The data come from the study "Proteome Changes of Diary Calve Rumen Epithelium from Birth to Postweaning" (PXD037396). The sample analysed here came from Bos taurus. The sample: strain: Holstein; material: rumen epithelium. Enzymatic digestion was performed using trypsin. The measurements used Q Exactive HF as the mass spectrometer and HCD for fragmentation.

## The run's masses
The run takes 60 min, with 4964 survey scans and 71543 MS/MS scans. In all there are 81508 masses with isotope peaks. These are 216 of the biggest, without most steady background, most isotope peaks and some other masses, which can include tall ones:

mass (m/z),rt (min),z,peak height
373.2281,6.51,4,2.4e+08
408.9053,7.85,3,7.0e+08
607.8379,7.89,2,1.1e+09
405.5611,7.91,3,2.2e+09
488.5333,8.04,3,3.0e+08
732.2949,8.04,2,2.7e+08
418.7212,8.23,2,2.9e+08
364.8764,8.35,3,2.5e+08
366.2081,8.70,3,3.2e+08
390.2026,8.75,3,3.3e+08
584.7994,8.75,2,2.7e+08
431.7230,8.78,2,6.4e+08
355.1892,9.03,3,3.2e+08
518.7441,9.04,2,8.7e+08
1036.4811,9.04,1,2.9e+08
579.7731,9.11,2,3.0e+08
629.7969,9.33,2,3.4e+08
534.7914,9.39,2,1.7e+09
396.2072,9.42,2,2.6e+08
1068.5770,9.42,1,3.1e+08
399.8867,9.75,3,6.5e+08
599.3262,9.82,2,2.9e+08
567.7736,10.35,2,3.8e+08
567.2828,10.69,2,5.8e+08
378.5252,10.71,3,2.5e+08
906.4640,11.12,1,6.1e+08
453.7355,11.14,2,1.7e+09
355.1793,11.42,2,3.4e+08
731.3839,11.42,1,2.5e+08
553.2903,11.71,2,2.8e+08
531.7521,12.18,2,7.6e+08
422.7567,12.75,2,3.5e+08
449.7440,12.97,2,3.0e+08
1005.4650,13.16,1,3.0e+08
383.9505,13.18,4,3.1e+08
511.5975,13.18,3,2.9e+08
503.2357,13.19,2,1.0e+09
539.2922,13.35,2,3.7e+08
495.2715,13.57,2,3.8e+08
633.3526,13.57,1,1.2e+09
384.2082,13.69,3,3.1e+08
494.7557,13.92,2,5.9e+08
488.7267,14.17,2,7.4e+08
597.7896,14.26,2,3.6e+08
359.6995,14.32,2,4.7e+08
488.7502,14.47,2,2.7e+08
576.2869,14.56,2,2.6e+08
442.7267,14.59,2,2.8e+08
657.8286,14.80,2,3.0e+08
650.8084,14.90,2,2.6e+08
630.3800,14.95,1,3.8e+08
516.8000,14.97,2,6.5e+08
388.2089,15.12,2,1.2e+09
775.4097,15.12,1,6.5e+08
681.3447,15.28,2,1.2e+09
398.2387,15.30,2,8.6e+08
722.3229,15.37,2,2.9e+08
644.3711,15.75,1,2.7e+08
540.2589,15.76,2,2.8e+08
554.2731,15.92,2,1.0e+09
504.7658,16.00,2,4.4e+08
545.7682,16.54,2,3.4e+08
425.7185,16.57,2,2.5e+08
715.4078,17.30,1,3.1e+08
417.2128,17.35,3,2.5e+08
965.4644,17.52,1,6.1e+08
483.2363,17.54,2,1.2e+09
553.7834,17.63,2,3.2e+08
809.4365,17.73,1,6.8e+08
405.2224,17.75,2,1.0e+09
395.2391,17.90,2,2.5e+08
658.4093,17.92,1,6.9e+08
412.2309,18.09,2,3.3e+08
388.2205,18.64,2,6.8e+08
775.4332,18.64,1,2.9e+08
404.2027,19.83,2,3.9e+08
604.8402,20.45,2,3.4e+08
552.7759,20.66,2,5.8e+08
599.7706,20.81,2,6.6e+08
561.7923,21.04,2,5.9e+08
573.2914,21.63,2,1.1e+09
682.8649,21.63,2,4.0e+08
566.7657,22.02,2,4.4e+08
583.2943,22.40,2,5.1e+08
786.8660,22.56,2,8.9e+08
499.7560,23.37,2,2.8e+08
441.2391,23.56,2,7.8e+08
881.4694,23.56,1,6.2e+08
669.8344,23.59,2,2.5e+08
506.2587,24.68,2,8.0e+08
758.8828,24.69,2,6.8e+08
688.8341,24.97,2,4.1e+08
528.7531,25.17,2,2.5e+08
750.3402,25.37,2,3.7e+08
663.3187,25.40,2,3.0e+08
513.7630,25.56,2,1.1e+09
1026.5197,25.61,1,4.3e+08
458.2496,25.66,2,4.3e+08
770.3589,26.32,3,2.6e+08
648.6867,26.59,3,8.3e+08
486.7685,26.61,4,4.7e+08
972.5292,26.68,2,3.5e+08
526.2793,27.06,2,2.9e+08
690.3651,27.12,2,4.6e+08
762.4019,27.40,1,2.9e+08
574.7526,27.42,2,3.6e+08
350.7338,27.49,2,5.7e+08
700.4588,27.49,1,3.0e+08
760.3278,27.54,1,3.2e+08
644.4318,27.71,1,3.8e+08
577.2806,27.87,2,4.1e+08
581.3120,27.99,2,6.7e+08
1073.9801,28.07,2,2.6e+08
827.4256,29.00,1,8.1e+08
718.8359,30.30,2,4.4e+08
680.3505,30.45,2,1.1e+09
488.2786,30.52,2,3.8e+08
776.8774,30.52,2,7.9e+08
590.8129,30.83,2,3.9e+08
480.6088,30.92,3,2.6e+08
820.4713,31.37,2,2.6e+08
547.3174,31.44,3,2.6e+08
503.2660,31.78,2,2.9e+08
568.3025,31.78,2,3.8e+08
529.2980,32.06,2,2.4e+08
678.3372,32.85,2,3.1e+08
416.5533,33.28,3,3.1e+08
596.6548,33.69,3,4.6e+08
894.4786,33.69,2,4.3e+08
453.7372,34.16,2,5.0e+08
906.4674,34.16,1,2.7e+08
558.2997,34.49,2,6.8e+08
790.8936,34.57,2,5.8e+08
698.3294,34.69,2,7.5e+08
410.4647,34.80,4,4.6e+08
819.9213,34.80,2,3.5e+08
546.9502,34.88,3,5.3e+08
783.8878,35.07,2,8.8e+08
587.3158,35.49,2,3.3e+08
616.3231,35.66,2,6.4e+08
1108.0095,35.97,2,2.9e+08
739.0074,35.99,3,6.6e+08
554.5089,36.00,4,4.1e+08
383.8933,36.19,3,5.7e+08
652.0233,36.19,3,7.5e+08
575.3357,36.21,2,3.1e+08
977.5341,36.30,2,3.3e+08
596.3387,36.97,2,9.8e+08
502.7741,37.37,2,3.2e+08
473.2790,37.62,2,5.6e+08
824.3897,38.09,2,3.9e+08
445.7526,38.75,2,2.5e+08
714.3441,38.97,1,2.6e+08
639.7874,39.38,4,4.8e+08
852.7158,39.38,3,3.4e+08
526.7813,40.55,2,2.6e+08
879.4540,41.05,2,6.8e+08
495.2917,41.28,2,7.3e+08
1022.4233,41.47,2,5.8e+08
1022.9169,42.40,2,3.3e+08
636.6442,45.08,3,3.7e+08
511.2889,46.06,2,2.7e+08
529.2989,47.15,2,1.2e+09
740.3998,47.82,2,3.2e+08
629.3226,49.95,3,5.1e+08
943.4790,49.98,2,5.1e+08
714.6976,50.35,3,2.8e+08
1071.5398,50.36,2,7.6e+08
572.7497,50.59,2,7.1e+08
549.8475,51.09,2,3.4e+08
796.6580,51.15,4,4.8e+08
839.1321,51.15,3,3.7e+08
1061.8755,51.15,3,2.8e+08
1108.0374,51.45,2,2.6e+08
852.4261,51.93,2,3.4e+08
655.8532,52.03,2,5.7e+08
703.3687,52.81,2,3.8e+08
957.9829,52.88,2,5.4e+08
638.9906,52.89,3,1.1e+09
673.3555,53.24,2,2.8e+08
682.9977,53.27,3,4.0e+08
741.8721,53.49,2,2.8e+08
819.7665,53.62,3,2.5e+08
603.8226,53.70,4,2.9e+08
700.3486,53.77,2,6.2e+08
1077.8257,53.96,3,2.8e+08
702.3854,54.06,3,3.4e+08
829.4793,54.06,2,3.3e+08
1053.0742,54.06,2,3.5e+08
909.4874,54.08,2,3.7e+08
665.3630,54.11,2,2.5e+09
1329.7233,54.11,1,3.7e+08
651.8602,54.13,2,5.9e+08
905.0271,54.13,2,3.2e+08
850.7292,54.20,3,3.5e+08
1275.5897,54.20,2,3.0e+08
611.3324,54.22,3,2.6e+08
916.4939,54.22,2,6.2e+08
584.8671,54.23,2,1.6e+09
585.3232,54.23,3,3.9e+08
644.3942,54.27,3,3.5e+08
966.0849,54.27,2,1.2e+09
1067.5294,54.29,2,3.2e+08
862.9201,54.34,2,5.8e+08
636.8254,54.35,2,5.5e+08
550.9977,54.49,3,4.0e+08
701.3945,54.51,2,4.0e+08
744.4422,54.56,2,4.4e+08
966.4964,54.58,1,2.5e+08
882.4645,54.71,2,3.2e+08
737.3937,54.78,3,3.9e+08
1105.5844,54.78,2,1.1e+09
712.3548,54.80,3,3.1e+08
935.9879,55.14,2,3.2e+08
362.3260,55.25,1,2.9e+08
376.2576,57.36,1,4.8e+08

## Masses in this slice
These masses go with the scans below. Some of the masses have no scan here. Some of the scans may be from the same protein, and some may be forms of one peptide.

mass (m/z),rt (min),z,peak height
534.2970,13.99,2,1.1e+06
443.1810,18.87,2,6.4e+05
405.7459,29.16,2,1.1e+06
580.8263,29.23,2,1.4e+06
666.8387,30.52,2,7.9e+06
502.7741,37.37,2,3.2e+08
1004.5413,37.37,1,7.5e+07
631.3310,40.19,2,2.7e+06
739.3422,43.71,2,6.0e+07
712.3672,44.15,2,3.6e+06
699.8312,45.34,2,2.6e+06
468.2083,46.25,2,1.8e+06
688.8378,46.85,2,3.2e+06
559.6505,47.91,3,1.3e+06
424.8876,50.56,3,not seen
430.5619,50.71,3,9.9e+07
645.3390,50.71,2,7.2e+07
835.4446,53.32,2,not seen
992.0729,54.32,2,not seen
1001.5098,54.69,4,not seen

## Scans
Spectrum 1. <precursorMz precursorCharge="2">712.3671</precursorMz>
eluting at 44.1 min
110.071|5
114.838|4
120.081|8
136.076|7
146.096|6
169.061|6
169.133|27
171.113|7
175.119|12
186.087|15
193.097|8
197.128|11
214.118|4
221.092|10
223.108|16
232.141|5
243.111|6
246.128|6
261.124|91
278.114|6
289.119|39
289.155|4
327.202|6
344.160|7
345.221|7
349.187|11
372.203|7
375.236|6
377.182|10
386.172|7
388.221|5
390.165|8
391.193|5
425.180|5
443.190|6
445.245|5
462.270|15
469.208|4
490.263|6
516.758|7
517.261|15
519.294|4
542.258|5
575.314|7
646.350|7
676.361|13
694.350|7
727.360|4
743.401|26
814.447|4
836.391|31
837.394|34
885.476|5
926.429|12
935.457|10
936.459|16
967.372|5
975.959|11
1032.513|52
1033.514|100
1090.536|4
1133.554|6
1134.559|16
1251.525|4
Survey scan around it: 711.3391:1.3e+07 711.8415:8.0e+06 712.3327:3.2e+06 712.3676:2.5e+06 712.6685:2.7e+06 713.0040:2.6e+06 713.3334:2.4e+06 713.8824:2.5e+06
Fragment ions: -
Proposed sequence: unassigned

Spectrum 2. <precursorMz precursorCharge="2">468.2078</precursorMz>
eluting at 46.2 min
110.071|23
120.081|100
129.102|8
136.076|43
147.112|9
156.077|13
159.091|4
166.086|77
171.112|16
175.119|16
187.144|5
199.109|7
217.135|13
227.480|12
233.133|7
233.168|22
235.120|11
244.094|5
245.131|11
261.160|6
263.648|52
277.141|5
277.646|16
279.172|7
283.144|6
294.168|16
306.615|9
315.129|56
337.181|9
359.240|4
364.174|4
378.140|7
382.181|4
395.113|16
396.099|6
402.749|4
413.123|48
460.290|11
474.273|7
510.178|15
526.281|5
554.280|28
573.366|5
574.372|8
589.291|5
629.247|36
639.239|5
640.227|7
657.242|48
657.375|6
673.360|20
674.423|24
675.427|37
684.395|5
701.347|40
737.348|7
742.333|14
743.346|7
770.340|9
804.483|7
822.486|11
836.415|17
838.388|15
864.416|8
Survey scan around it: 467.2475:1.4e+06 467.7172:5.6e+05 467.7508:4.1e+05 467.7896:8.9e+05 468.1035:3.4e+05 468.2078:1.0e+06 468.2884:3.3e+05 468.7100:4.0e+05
Fragment ions: 166.09 = y1 +F | 279.17 = y2 +L | 413.12 = b3 +C[Carbamidomethyl]DH | 510.18 = b4 +P | 657.24 = b5 +F | 770.34 = b6 +L | 261.16 = y2-H2O | 395.11 = b3-H2O | 639.24 = b5-H2O | 629.25 = a5 | 742.33 = a6 | 110.07 = imm. H | 120.08 = imm. F
Proposed sequence: C[Carbamidomethyl]DHPFLF (0.85) / something else (0.15)
From: Serpin family B member 4 (LOC107131803, G3X8C3)

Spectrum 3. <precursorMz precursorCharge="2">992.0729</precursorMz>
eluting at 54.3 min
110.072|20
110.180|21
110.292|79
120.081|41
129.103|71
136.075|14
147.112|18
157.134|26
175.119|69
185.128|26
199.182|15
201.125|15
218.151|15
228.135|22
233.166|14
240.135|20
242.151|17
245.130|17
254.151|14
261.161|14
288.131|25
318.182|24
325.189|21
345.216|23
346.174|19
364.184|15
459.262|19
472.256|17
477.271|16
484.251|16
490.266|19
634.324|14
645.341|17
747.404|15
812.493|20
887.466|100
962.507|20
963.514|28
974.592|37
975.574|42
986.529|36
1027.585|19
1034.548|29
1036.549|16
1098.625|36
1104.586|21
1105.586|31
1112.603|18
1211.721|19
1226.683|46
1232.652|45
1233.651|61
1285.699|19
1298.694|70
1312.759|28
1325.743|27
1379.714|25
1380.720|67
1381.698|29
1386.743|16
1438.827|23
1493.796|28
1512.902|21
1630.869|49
Fragment ions: 175.12 = y1 +R | 812.49 = y8 | 1027.59 = y10 +NT | 1098.63 = y11 +A | 1226.68 = y12 +Q | 1325.74 = y13 +V | 1438.83 = y14 +L | 318.18 = b3 +GIF | 120.08 = imm. F
Proposed sequence: GIFVQLVQANTPASLVGLR (0.90)
From: Syndecan binding protein 2 (SDCBP2, E1BPA9)

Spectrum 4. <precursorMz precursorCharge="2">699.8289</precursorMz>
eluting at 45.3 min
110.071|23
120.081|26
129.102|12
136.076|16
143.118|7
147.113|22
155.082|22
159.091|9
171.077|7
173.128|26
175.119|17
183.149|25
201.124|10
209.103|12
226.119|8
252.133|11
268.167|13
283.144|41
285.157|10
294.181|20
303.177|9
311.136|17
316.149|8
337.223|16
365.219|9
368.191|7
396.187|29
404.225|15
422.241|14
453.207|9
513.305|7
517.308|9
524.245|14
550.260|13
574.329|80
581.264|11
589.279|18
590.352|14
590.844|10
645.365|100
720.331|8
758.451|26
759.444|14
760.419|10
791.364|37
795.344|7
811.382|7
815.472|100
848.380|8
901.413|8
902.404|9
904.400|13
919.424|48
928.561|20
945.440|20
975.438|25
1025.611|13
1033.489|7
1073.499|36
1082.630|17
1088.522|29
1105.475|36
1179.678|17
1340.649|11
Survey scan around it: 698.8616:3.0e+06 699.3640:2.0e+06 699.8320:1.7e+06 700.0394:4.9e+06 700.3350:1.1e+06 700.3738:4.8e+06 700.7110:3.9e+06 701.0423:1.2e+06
Fragment ions: 147.11 = y1 +K | 294.18 = y2 +F | 904.40 = y8 | 975.44 = y9 +A | 1088.52 = y10 +L | 311.14 = b2 +FY | 919.42 = b8 | 1105.48 = b10 +AD | 129.10 = y1-H2O | 901.41 = b8-H2O | 283.14 = a2 | 120.08 = imm. F | 136.08 = imm. Y
Proposed sequence: FYLASVESADFK with a sodium ion in place of a proton (+21.982 Da) (unlocalised) (0.90)
From: Serpin family B member 4 (LOC107131803, G3X8C3)

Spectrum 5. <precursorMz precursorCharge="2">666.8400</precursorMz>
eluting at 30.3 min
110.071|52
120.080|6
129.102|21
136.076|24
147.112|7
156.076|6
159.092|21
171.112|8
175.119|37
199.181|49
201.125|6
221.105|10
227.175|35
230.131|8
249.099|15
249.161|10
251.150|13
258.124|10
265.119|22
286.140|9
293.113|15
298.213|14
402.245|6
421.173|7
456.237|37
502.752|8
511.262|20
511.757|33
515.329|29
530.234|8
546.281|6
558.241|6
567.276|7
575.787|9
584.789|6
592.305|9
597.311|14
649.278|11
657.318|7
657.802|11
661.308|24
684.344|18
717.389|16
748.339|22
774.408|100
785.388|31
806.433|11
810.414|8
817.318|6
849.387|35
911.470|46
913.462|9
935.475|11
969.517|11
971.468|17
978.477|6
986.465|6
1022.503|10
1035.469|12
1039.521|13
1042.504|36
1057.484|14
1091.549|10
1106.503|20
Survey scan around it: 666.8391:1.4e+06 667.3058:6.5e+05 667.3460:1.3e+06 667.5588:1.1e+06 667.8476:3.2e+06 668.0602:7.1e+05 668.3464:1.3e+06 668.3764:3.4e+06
Fragment ions: 175.12 = y1 +R | 661.31 = y5 | 748.34 = y6 +S | 849.39 = y7 +T | 1035.47 = y8 +W | 1106.50 = y9 +A | 227.18 = b2 +LI | 298.21 = b3 +A | 597.31 = y5-CH4SO | 684.34 = y6-CH4SO | 785.39 = y7-CH4SO | 971.47 = y8-CH4SO | 1042.50 = y9-CH4SO | 199.18 = a2 | 286.14 = int(TSP) | 159.09 = imm. W
Proposed sequence: LIAWTSPQNM[Oxidation]R (0.99)
From: Serpin family B member 4 (LOC107131803, G3X8C3)

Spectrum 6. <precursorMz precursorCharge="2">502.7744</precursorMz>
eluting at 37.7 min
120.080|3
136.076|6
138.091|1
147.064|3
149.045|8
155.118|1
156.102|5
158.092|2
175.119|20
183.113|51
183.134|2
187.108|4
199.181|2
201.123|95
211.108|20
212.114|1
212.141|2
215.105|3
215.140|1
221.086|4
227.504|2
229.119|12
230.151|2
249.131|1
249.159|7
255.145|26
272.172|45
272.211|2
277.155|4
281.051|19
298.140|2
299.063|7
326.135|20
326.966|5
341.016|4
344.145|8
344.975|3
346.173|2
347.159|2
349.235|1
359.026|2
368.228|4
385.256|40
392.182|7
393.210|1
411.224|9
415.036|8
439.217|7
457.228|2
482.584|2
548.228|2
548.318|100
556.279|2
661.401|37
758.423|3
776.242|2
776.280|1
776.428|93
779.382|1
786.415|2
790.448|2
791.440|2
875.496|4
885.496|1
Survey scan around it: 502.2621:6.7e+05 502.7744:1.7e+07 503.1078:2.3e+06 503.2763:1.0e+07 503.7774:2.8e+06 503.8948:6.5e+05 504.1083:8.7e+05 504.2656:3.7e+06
Fragment ions: 175.12 = y1 +R | 272.17 = y2 +P | 385.26 = y3 +L | 548.32 = y4 +Y | 661.40 = y5 +L | 776.43 = y6 +D | 875.50 = y7 +V | 229.12 = b2 +EV | 344.15 = b3 +D | 457.23 = b4 +L | 158.09 = y1-NH3 | 255.15 = y2-NH3 | 368.23 = y3-NH3 | 758.42 = y6-H2O | 211.11 = b2-H2O | 326.14 = b3-H2O | 439.22 = b4-H2O | 201.12 = a2 | 249.16 = int(LY-CO) | 277.16 = int(LY) | 392.18 = int(DLY) | 136.08 = imm. Y
Proposed sequence: EVDLYLPR (0.99)
From: Serpin family B member 4 (LOC107131803, G3X8C3)

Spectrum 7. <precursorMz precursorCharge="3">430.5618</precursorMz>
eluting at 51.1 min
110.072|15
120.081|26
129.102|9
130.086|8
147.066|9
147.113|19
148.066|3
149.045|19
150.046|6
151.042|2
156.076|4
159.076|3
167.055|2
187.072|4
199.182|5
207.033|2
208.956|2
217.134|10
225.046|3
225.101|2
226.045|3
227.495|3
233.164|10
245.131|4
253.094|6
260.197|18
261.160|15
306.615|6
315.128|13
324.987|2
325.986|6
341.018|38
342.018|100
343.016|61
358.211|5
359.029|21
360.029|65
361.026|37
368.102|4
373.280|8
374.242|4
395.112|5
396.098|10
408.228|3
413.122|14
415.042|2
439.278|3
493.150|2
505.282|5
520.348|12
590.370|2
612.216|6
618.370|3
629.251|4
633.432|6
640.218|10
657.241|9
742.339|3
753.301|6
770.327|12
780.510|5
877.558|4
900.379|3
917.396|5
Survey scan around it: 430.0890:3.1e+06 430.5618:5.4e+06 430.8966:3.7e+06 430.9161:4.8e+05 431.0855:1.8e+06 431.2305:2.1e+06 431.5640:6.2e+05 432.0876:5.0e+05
Against scan 2, the neutral mass is about 354.26 Da heavier. Recurring here: that scan's b3, b5 and b6. Moved by the same mass: that scan's y1 to 520.35 (y4 here), y2 to 633.43 (y5 here).
Fragment ions: 147.11 = y1 +K | 260.20 = y2 +I | 373.28 = y3 +L | 520.35 = y4 +F | 633.43 = y5 +L | 780.51 = y6 +F | 877.56 = y7 +P | 439.28 = y7++ | 413.12 = b3 +C[Carbamidomethyl]DH | 657.24 = b5 +PF | 770.33 = b6 +L | 917.40 = b7 +F | 129.10 = y1-H2O | 130.09 = y1-NH3 | 395.11 = b3-H2O | 629.25 = a5 | 358.21 = int(PFL) | 374.24 = int(LFL) | 408.23 = int(FLF) | 505.28 = int(PFLF) | 110.07 = imm. H | 120.08 = imm. F
Proposed sequence: C[Carbamidomethyl]DHPFLFLIK (0.99)
From: Serpin family B member 4 (LOC107131803, G3X8C3)

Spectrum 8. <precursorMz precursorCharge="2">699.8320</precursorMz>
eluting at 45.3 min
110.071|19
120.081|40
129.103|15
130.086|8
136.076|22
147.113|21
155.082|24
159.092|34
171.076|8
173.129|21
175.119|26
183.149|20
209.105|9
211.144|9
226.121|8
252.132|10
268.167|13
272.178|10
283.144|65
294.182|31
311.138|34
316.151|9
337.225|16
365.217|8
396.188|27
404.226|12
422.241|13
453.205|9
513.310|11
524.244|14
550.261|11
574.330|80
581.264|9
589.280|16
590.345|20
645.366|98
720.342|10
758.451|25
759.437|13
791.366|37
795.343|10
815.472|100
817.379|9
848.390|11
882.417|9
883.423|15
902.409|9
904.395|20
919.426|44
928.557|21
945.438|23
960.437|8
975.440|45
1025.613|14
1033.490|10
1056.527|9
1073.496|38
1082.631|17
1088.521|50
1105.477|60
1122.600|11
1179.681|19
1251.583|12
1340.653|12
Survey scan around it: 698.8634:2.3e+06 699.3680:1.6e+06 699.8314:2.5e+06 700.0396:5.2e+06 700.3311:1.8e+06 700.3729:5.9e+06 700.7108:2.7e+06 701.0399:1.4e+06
Same precursor as scan 4 and at about the same time. The peaks in common include that scan's b2, b8, b10, y1, y2, y8, y9 and y10.
Fragment ions: 147.11 = y1 +K | 294.18 = y2 +F | 817.38 = y7 | 904.40 = y8 +S | 975.44 = y9 +A | 1088.52 = y10 +L | 1251.58 = y11 +Y | 311.14 = b2 +FY | 919.43 = b8 | 1105.48 = b10 +AD | 129.10 = y1-H2O | 130.09 = y1-NH3 | 550.26 = y5-NH3 | 283.14 = a2 | 120.08 = imm. F | 136.08 = imm. Y
Proposed sequence: FYLASVESADFK plus a sodium ion in place of a proton (+21.982 Da), site not determined (0.90)
From: Serpin family B member 4 (LOC107131803, G3X8C3)

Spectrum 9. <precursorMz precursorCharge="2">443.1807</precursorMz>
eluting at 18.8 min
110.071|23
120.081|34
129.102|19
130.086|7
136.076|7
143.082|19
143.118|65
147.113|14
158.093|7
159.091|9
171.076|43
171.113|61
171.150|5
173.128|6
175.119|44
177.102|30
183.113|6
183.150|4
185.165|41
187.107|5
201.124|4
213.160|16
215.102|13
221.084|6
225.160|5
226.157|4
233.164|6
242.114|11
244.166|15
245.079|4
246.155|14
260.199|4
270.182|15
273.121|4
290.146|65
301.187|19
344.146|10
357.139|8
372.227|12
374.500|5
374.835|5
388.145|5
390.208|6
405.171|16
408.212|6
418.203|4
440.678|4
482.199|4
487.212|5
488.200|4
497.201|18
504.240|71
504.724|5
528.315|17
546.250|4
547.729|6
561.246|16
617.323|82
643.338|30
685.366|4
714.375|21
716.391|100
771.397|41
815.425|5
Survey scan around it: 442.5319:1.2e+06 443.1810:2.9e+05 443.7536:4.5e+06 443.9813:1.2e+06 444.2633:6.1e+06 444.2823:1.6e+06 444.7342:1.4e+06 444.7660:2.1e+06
Fragment ions: -
Proposed sequence: unassigned

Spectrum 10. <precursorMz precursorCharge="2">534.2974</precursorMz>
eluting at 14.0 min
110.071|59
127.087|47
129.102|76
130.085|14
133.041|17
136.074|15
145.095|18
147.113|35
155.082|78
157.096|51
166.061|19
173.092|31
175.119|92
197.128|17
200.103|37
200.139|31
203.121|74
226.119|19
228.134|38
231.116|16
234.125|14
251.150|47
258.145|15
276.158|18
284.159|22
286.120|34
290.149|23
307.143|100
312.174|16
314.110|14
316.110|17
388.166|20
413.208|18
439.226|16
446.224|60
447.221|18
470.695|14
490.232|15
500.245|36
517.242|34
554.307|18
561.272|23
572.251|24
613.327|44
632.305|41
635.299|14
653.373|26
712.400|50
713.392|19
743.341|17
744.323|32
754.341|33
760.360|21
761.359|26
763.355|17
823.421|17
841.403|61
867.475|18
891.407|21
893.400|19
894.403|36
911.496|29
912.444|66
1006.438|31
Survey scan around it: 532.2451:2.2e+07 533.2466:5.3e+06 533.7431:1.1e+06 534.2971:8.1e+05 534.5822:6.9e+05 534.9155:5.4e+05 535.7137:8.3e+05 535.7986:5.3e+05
Fragment ions: 147.11 = y1 +K | 276.16 = y2 +E | 413.21 = y3 +H | 500.25 = y4 +S | 613.33 = y5 +I | 712.40 = y6 +V | 911.50 = y8 +AQ | 157.10 = b2 +GV | 228.13 = b3 +A | 130.09 = y1-NH3 | 258.15 = y2-H2O | 823.42 = y7-NH3 | 129.10 = a2 | 200.14 = a3 | 110.07 = imm. H
Proposed sequence: GVAQVISHEK (0.99)
From: tryptase (PRSS8, A0AAA9TPD0)

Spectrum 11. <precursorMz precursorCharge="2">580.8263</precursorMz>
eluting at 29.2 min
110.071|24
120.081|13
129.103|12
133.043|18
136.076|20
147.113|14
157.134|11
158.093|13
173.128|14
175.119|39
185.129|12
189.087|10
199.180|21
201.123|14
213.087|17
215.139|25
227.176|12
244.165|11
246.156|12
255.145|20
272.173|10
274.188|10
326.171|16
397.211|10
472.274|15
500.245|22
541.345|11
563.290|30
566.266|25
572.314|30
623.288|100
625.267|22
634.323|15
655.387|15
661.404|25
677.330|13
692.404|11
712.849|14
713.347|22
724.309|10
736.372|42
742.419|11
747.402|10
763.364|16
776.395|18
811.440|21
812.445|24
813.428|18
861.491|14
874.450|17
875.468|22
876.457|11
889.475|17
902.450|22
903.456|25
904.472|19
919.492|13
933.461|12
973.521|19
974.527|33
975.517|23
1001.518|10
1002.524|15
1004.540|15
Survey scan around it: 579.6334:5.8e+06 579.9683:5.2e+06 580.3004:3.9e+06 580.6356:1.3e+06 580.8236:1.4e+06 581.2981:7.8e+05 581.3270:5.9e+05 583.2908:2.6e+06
Against scan 6, the neutral mass is about 156.10 Da heavier. The peaks in common include scan 6's y1, y2 and y5. Shifted by that mass: that scan's b3 to 500.25 (b4 here).
Fragment ions: 175.12 = y1 +R | 272.17 = y2 +P | 661.40 = y5 +LYL | 1004.54 = y8 +EVD | 500.25 = b4 | 776.40 = b6 +LY | 889.48 = b7 +L | 158.09 = y1-NH3 | 255.15 = y2-NH3 | 572.31 = parent-NH3++ | 136.08 = imm. Y
Proposed sequence: REVDLYLPR (0.99)
From: Serpin family B member 4 (LOC107131803, G3X8C3)
Likely co-fragmented peptide: RISIAGGSC[Carbamidomethyl]VIGGGYGGR, charge 3, m/z 579.63; its peaks: 541.35 = b5 | 566.27 = y6 | 623.29 = y7 | 655.39 = b7 | 736.37 = y8 | 742.42 = b8 | 902.45 = b9 | 1001.52 = b10

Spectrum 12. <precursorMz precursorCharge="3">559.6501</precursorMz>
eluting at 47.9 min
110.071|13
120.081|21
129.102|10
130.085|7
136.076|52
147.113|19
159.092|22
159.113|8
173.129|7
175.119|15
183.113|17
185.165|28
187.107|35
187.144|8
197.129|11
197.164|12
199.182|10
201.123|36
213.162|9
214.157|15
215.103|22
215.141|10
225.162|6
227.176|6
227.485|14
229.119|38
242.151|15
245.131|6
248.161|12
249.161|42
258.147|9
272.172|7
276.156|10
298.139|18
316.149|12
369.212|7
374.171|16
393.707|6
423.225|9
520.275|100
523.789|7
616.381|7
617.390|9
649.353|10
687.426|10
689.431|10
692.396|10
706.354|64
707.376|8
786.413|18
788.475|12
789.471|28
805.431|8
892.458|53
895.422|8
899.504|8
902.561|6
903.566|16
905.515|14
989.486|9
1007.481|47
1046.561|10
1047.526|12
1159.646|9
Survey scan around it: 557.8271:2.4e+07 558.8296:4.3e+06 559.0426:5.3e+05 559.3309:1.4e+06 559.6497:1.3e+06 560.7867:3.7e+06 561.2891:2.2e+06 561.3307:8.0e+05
Fragment ions: 147.11 = y1 +K | 248.16 = y2 +T | 649.35 = y6 | 786.41 = y7 +H | 393.71 = y7++ | 899.50 = y8 +L | 1046.56 = y9 +F | 523.79 = y9++ | 1159.65 = y10 +I | 129.10 = y1-H2O | 130.09 = y1-NH3 | 692.40 = y12-NH3++ | 249.16 = a2 | 110.07 = imm. H | 120.08 = imm. F | 136.08 = imm. Y
Proposed sequence: YLQIIFLHSNSITK (0.99)
From: Asporin (ASPN, Q3ZBN5)

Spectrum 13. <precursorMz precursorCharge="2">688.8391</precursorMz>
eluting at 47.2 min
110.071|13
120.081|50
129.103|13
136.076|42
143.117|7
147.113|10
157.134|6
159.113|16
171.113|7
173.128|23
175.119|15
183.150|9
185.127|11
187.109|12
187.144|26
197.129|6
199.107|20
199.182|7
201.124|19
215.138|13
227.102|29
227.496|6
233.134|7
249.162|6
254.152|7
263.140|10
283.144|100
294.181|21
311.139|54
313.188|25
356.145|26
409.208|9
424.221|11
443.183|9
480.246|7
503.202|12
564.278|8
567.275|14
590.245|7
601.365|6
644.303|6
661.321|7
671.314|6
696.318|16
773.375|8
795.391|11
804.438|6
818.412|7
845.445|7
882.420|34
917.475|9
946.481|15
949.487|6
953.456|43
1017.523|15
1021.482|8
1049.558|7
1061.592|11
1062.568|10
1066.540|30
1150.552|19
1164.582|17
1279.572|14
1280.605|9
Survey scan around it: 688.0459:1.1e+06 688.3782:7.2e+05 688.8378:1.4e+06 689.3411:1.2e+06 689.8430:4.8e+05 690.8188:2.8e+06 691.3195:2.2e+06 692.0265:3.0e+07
Relative to scan 4, this peptide measures about 21.98 Da lighter. Recurring here: that scan's b2, y1 and y2. Moved by the same mass: scan 4's y8 to 882.42, y9 to 953.46, y10 to 1066.54.
Fragment ions: 147.11 = y1 +K | 294.18 = y2 +F | 409.21 = y3 +D | 480.25 = y4 +A | 567.28 = y5 +S | 696.32 = y6 +E | 795.39 = y7 +V | 882.42 = y8 +S | 953.46 = y9 +A | 1066.54 = y10 +L | 311.14 = b2 +FY | 424.22 = b3 +L | 129.10 = y1-H2O | 564.28 = b5-H2O | 283.14 = a2 | 157.13 = int(LA-CO) | 159.11 = int(SV-CO) | 185.13 = int(LA) | 187.11 = int(SV) | 120.08 = imm. F | 136.08 = imm. Y
Proposed sequence: FYLASVESADFK (0.99)
From: Serpin family B member 4 (LOC107131803, G3X8C3)

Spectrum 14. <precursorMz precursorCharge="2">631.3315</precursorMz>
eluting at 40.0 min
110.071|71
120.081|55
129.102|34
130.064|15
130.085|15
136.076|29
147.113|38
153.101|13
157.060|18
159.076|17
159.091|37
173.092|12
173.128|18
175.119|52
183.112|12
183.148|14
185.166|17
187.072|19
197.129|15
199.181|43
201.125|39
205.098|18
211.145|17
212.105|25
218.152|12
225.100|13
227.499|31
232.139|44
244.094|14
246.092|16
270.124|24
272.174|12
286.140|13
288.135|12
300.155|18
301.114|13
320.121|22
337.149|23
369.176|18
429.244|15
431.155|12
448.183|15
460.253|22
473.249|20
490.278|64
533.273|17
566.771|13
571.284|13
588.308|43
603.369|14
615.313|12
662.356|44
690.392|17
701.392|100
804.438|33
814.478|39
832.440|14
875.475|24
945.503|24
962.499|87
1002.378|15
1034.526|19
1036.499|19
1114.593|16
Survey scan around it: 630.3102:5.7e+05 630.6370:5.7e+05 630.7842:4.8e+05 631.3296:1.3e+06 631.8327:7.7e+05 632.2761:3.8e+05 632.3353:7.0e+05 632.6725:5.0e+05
Fragment ions: 175.12 = y1 +R | 232.14 = y2 +G | 460.25 = y4 +ID | 588.31 = y5 +Q | 701.39 = y6 +L | 814.48 = y7 +I | 1114.59 = y10 +GDQ | 205.10 = b2 +FG | 320.12 = b3 +D | 448.18 = b4 +Q | 571.28 = y5-NH3 | 286.14 = y5-NH3++ | 431.16 = b4-NH3 | 301.11 = int(GDQ) | 120.08 = imm. F
Proposed sequence: FGDQILQIDGR (0.99)
From: Syndecan binding protein 2 (SDCBP2, E1BPA9)

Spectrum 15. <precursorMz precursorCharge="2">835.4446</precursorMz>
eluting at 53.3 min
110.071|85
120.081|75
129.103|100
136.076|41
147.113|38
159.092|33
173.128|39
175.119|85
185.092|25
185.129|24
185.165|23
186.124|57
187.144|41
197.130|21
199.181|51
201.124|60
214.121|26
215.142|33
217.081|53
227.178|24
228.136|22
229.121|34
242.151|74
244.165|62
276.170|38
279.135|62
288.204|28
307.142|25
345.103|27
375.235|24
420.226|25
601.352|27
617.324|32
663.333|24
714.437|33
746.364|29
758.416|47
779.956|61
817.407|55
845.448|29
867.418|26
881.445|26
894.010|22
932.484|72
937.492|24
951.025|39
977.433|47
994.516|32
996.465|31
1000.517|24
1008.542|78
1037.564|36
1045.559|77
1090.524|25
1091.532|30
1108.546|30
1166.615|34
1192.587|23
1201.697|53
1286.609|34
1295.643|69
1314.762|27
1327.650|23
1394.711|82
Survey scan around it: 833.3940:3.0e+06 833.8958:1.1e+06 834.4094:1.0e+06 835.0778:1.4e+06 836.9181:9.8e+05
Fragment ions: 175.12 = y1 +R | 288.20 = y2 +L | 1037.56 = y9 | 1166.62 = y10 +E | 1295.64 = y11 +E | 1394.71 = y12 +V | 276.17 = b2 +FK | 375.24 = b3 +V | 1192.59 = b10-H2O | 120.08 = imm. F | 136.08 = imm. Y
Proposed sequence: FKVEESYDLVATLR (0.90)
From: Serpin family B member 4 (LOC107131803, G3X8C3)

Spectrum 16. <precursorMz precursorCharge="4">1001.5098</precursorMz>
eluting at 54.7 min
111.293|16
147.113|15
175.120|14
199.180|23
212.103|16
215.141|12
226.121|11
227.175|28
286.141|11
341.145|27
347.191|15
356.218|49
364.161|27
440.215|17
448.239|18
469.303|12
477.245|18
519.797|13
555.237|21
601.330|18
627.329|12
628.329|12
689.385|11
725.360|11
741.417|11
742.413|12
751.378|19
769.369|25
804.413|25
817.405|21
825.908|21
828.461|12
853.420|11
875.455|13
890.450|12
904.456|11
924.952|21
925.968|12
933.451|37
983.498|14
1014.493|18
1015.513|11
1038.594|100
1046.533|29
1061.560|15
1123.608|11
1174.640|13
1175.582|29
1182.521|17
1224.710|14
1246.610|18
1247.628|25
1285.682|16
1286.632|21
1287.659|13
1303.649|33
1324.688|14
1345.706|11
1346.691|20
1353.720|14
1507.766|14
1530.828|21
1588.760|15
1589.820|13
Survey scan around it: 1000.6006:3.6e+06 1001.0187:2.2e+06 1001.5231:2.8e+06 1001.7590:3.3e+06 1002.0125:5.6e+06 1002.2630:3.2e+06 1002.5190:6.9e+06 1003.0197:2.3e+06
Fragment ions: 147.11 = y1 +K | 347.19 = y3 +AE | 448.24 = y4 +T | 689.39 = y6 +QL | 804.41 = y7 +D | 933.45 = y8 +E | 1046.53 = y9 +L | 1175.58 = y10 +E | 1303.65 = y11 +Q | 1588.76 = y14 +DGL | 1014.49 = y18++ | 227.18 = b2 +IL | 356.22 = b3 +E | 469.30 = b4 +I | 1285.68 = b11 | 825.91 = b14++ +SMM[Oxidation] | 875.46 = b15++ +V | 1286.63 = y11-NH3 | 817.41 = b14-NH3++ | 199.18 = a2 | 286.14 = int(DGL) | 341.15 = int(PNE) | 440.22 = int(PNEV)
Proposed sequence: ILEIPYKGEELSMM[Oxidation]VLLPNEVDGLQELEDQLTAEK (0.55) / ILEIPYKGEELSM[Oxidation]MVLLPNEVDGLQELEDQLTAEK (0.45)
These differ only in where the modification sits.
From: Serpin family B member 4 (LOC107131803, G3X8C3)

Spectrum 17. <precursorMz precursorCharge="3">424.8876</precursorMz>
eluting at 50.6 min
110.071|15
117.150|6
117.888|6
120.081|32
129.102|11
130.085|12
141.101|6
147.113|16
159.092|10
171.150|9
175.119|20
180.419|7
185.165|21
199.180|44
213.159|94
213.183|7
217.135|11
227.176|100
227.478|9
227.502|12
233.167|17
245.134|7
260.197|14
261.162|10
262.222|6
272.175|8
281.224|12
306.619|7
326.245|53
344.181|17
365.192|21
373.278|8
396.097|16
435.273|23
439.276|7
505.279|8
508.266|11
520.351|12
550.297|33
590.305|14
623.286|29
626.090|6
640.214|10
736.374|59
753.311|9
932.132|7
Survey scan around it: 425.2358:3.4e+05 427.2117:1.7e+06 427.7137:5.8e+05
Relative to scan 7, this peptide measures about 17.02 Da lighter. Shared peaks include that scan's y1, y2, y3, y4 and y7++. Moved by the same mass: that scan's b3 to 396.10, b5 to 640.21, b6 to 753.31.
Fragment ions: 147.11 = y1 +K | 260.20 = y2 +I | 373.28 = y3 +L | 520.35 = y4 +F | 439.28 = y7++ +PFL | 396.10 = b3 +C[Pyro-carbamidomethyl]DH | 640.21 = b5 +PF | 753.31 = b6 +L | 129.10 = y1-H2O | 130.09 = y1-NH3 | 110.07 = imm. H | 120.08 = imm. F
Proposed sequence: C[Pyro-carbamidomethyl]DHPFLFLIK (0.70) / something else (0.30)
From: Serpin family B member 4 (LOC107131803, G3X8C3), if the peptide is right

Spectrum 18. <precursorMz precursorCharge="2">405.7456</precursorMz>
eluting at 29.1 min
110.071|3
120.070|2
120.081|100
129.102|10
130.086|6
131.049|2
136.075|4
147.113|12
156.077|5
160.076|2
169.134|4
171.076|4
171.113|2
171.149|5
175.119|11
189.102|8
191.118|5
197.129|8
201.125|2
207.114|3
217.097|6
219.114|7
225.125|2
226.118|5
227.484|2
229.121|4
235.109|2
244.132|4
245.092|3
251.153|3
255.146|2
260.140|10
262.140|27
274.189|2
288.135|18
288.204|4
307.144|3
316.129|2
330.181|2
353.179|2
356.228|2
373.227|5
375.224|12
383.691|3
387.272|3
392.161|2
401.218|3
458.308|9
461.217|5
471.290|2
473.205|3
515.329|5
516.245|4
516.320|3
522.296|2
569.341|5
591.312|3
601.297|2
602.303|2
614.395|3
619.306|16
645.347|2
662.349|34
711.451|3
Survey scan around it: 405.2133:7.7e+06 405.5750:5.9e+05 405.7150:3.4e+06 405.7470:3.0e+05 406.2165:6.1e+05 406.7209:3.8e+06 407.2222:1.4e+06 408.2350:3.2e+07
Fragment ions: 175.12 = y1 +R | 288.20 = y2 +L | 458.31 = y4 +GL | 225.13 = b2 +[Gln->pyro-Glu]-QL | 353.18 = b3 +Q | 569.34 = y5-NH3 | 207.11 = b2-H2O | 197.13 = a2
Proposed sequence: [Gln->pyro-Glu]-QLQGLLR (0.45) / [Gln->pyro-Glu]-QIQGLLR (0.45)
Mass alone cannot separate the I and L versions.
From: Radical S-adenosyl methionine domain-containing protein 1, mitochondrial (RSAD1, A5D7B1)

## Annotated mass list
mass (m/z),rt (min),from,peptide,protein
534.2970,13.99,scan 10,GVAQVISHEK,PRSS8
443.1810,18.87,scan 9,no label,-
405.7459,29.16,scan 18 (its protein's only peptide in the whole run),[Gln->pyro-Glu]-QLQGLLR (I or L uncertain),RSAD1 (rests on one peptide)
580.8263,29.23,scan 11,REVDLYLPR,Serpin family B member 4 (G3X8C3)
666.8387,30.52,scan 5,LIAWTSPQNM[Oxidation]R,Serpin family B member 4 (G3X8C3)
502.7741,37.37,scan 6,EVDLYLPR,Serpin family B member 4 (G3X8C3)
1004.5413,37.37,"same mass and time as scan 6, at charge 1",EVDLYLPR,Serpin family B member 4 (G3X8C3)
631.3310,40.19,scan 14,FGDQILQIDGR,SDCBP2
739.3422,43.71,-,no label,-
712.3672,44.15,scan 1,no label,-
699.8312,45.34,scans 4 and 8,"FYLASVESADFK, carrying a sodium ion in place of a proton (+21.982 Da) at an undetermined site",Serpin family B member 4 (G3X8C3)
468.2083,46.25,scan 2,C[Carbamidomethyl]DHPFLF,Serpin family B member 4 (G3X8C3)
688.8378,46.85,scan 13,FYLASVESADFK,Serpin family B member 4 (G3X8C3)
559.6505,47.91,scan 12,YLQIIFLHSNSITK,ASPN
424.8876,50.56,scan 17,C[Pyro-carbamidomethyl]DHPFLFLIK (uncertain),"Serpin family B member 4 (G3X8C3), if the peptide is right"
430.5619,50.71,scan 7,C[Carbamidomethyl]DHPFLFLIK,Serpin family B member 4 (G3X8C3)
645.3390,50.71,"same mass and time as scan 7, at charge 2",C[Carbamidomethyl]DHPFLFLIK,Serpin family B member 4 (G3X8C3)
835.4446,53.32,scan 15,FKVEESYDLVATLR,Serpin family B member 4 (G3X8C3)
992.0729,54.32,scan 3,GIFVQLVQANTPASLVGLR,SDCBP2
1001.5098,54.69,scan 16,ILEIPYKGEELSMM[Oxidation]VLLPNEVDGLQELEDQLTAEK (site uncertain),Serpin family B member 4 (G3X8C3)

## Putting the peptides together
- Scans 2, 4, 5, 6, 7, 8, 11, 13, 15 and 16: 8 peptides of Serpin family B member 4 (LOC107131803, G3X8C3). These scans cover residues 126-137, 231-276, 278-300 and 366-375 of its 391 residues. Scan 17 may belong here too.
- Scans 3 and 14: 2 peptides of Syndecan binding protein 2 (SDCBP2, E1BPA9). These scans cover residues 149-178 of its 312 residues.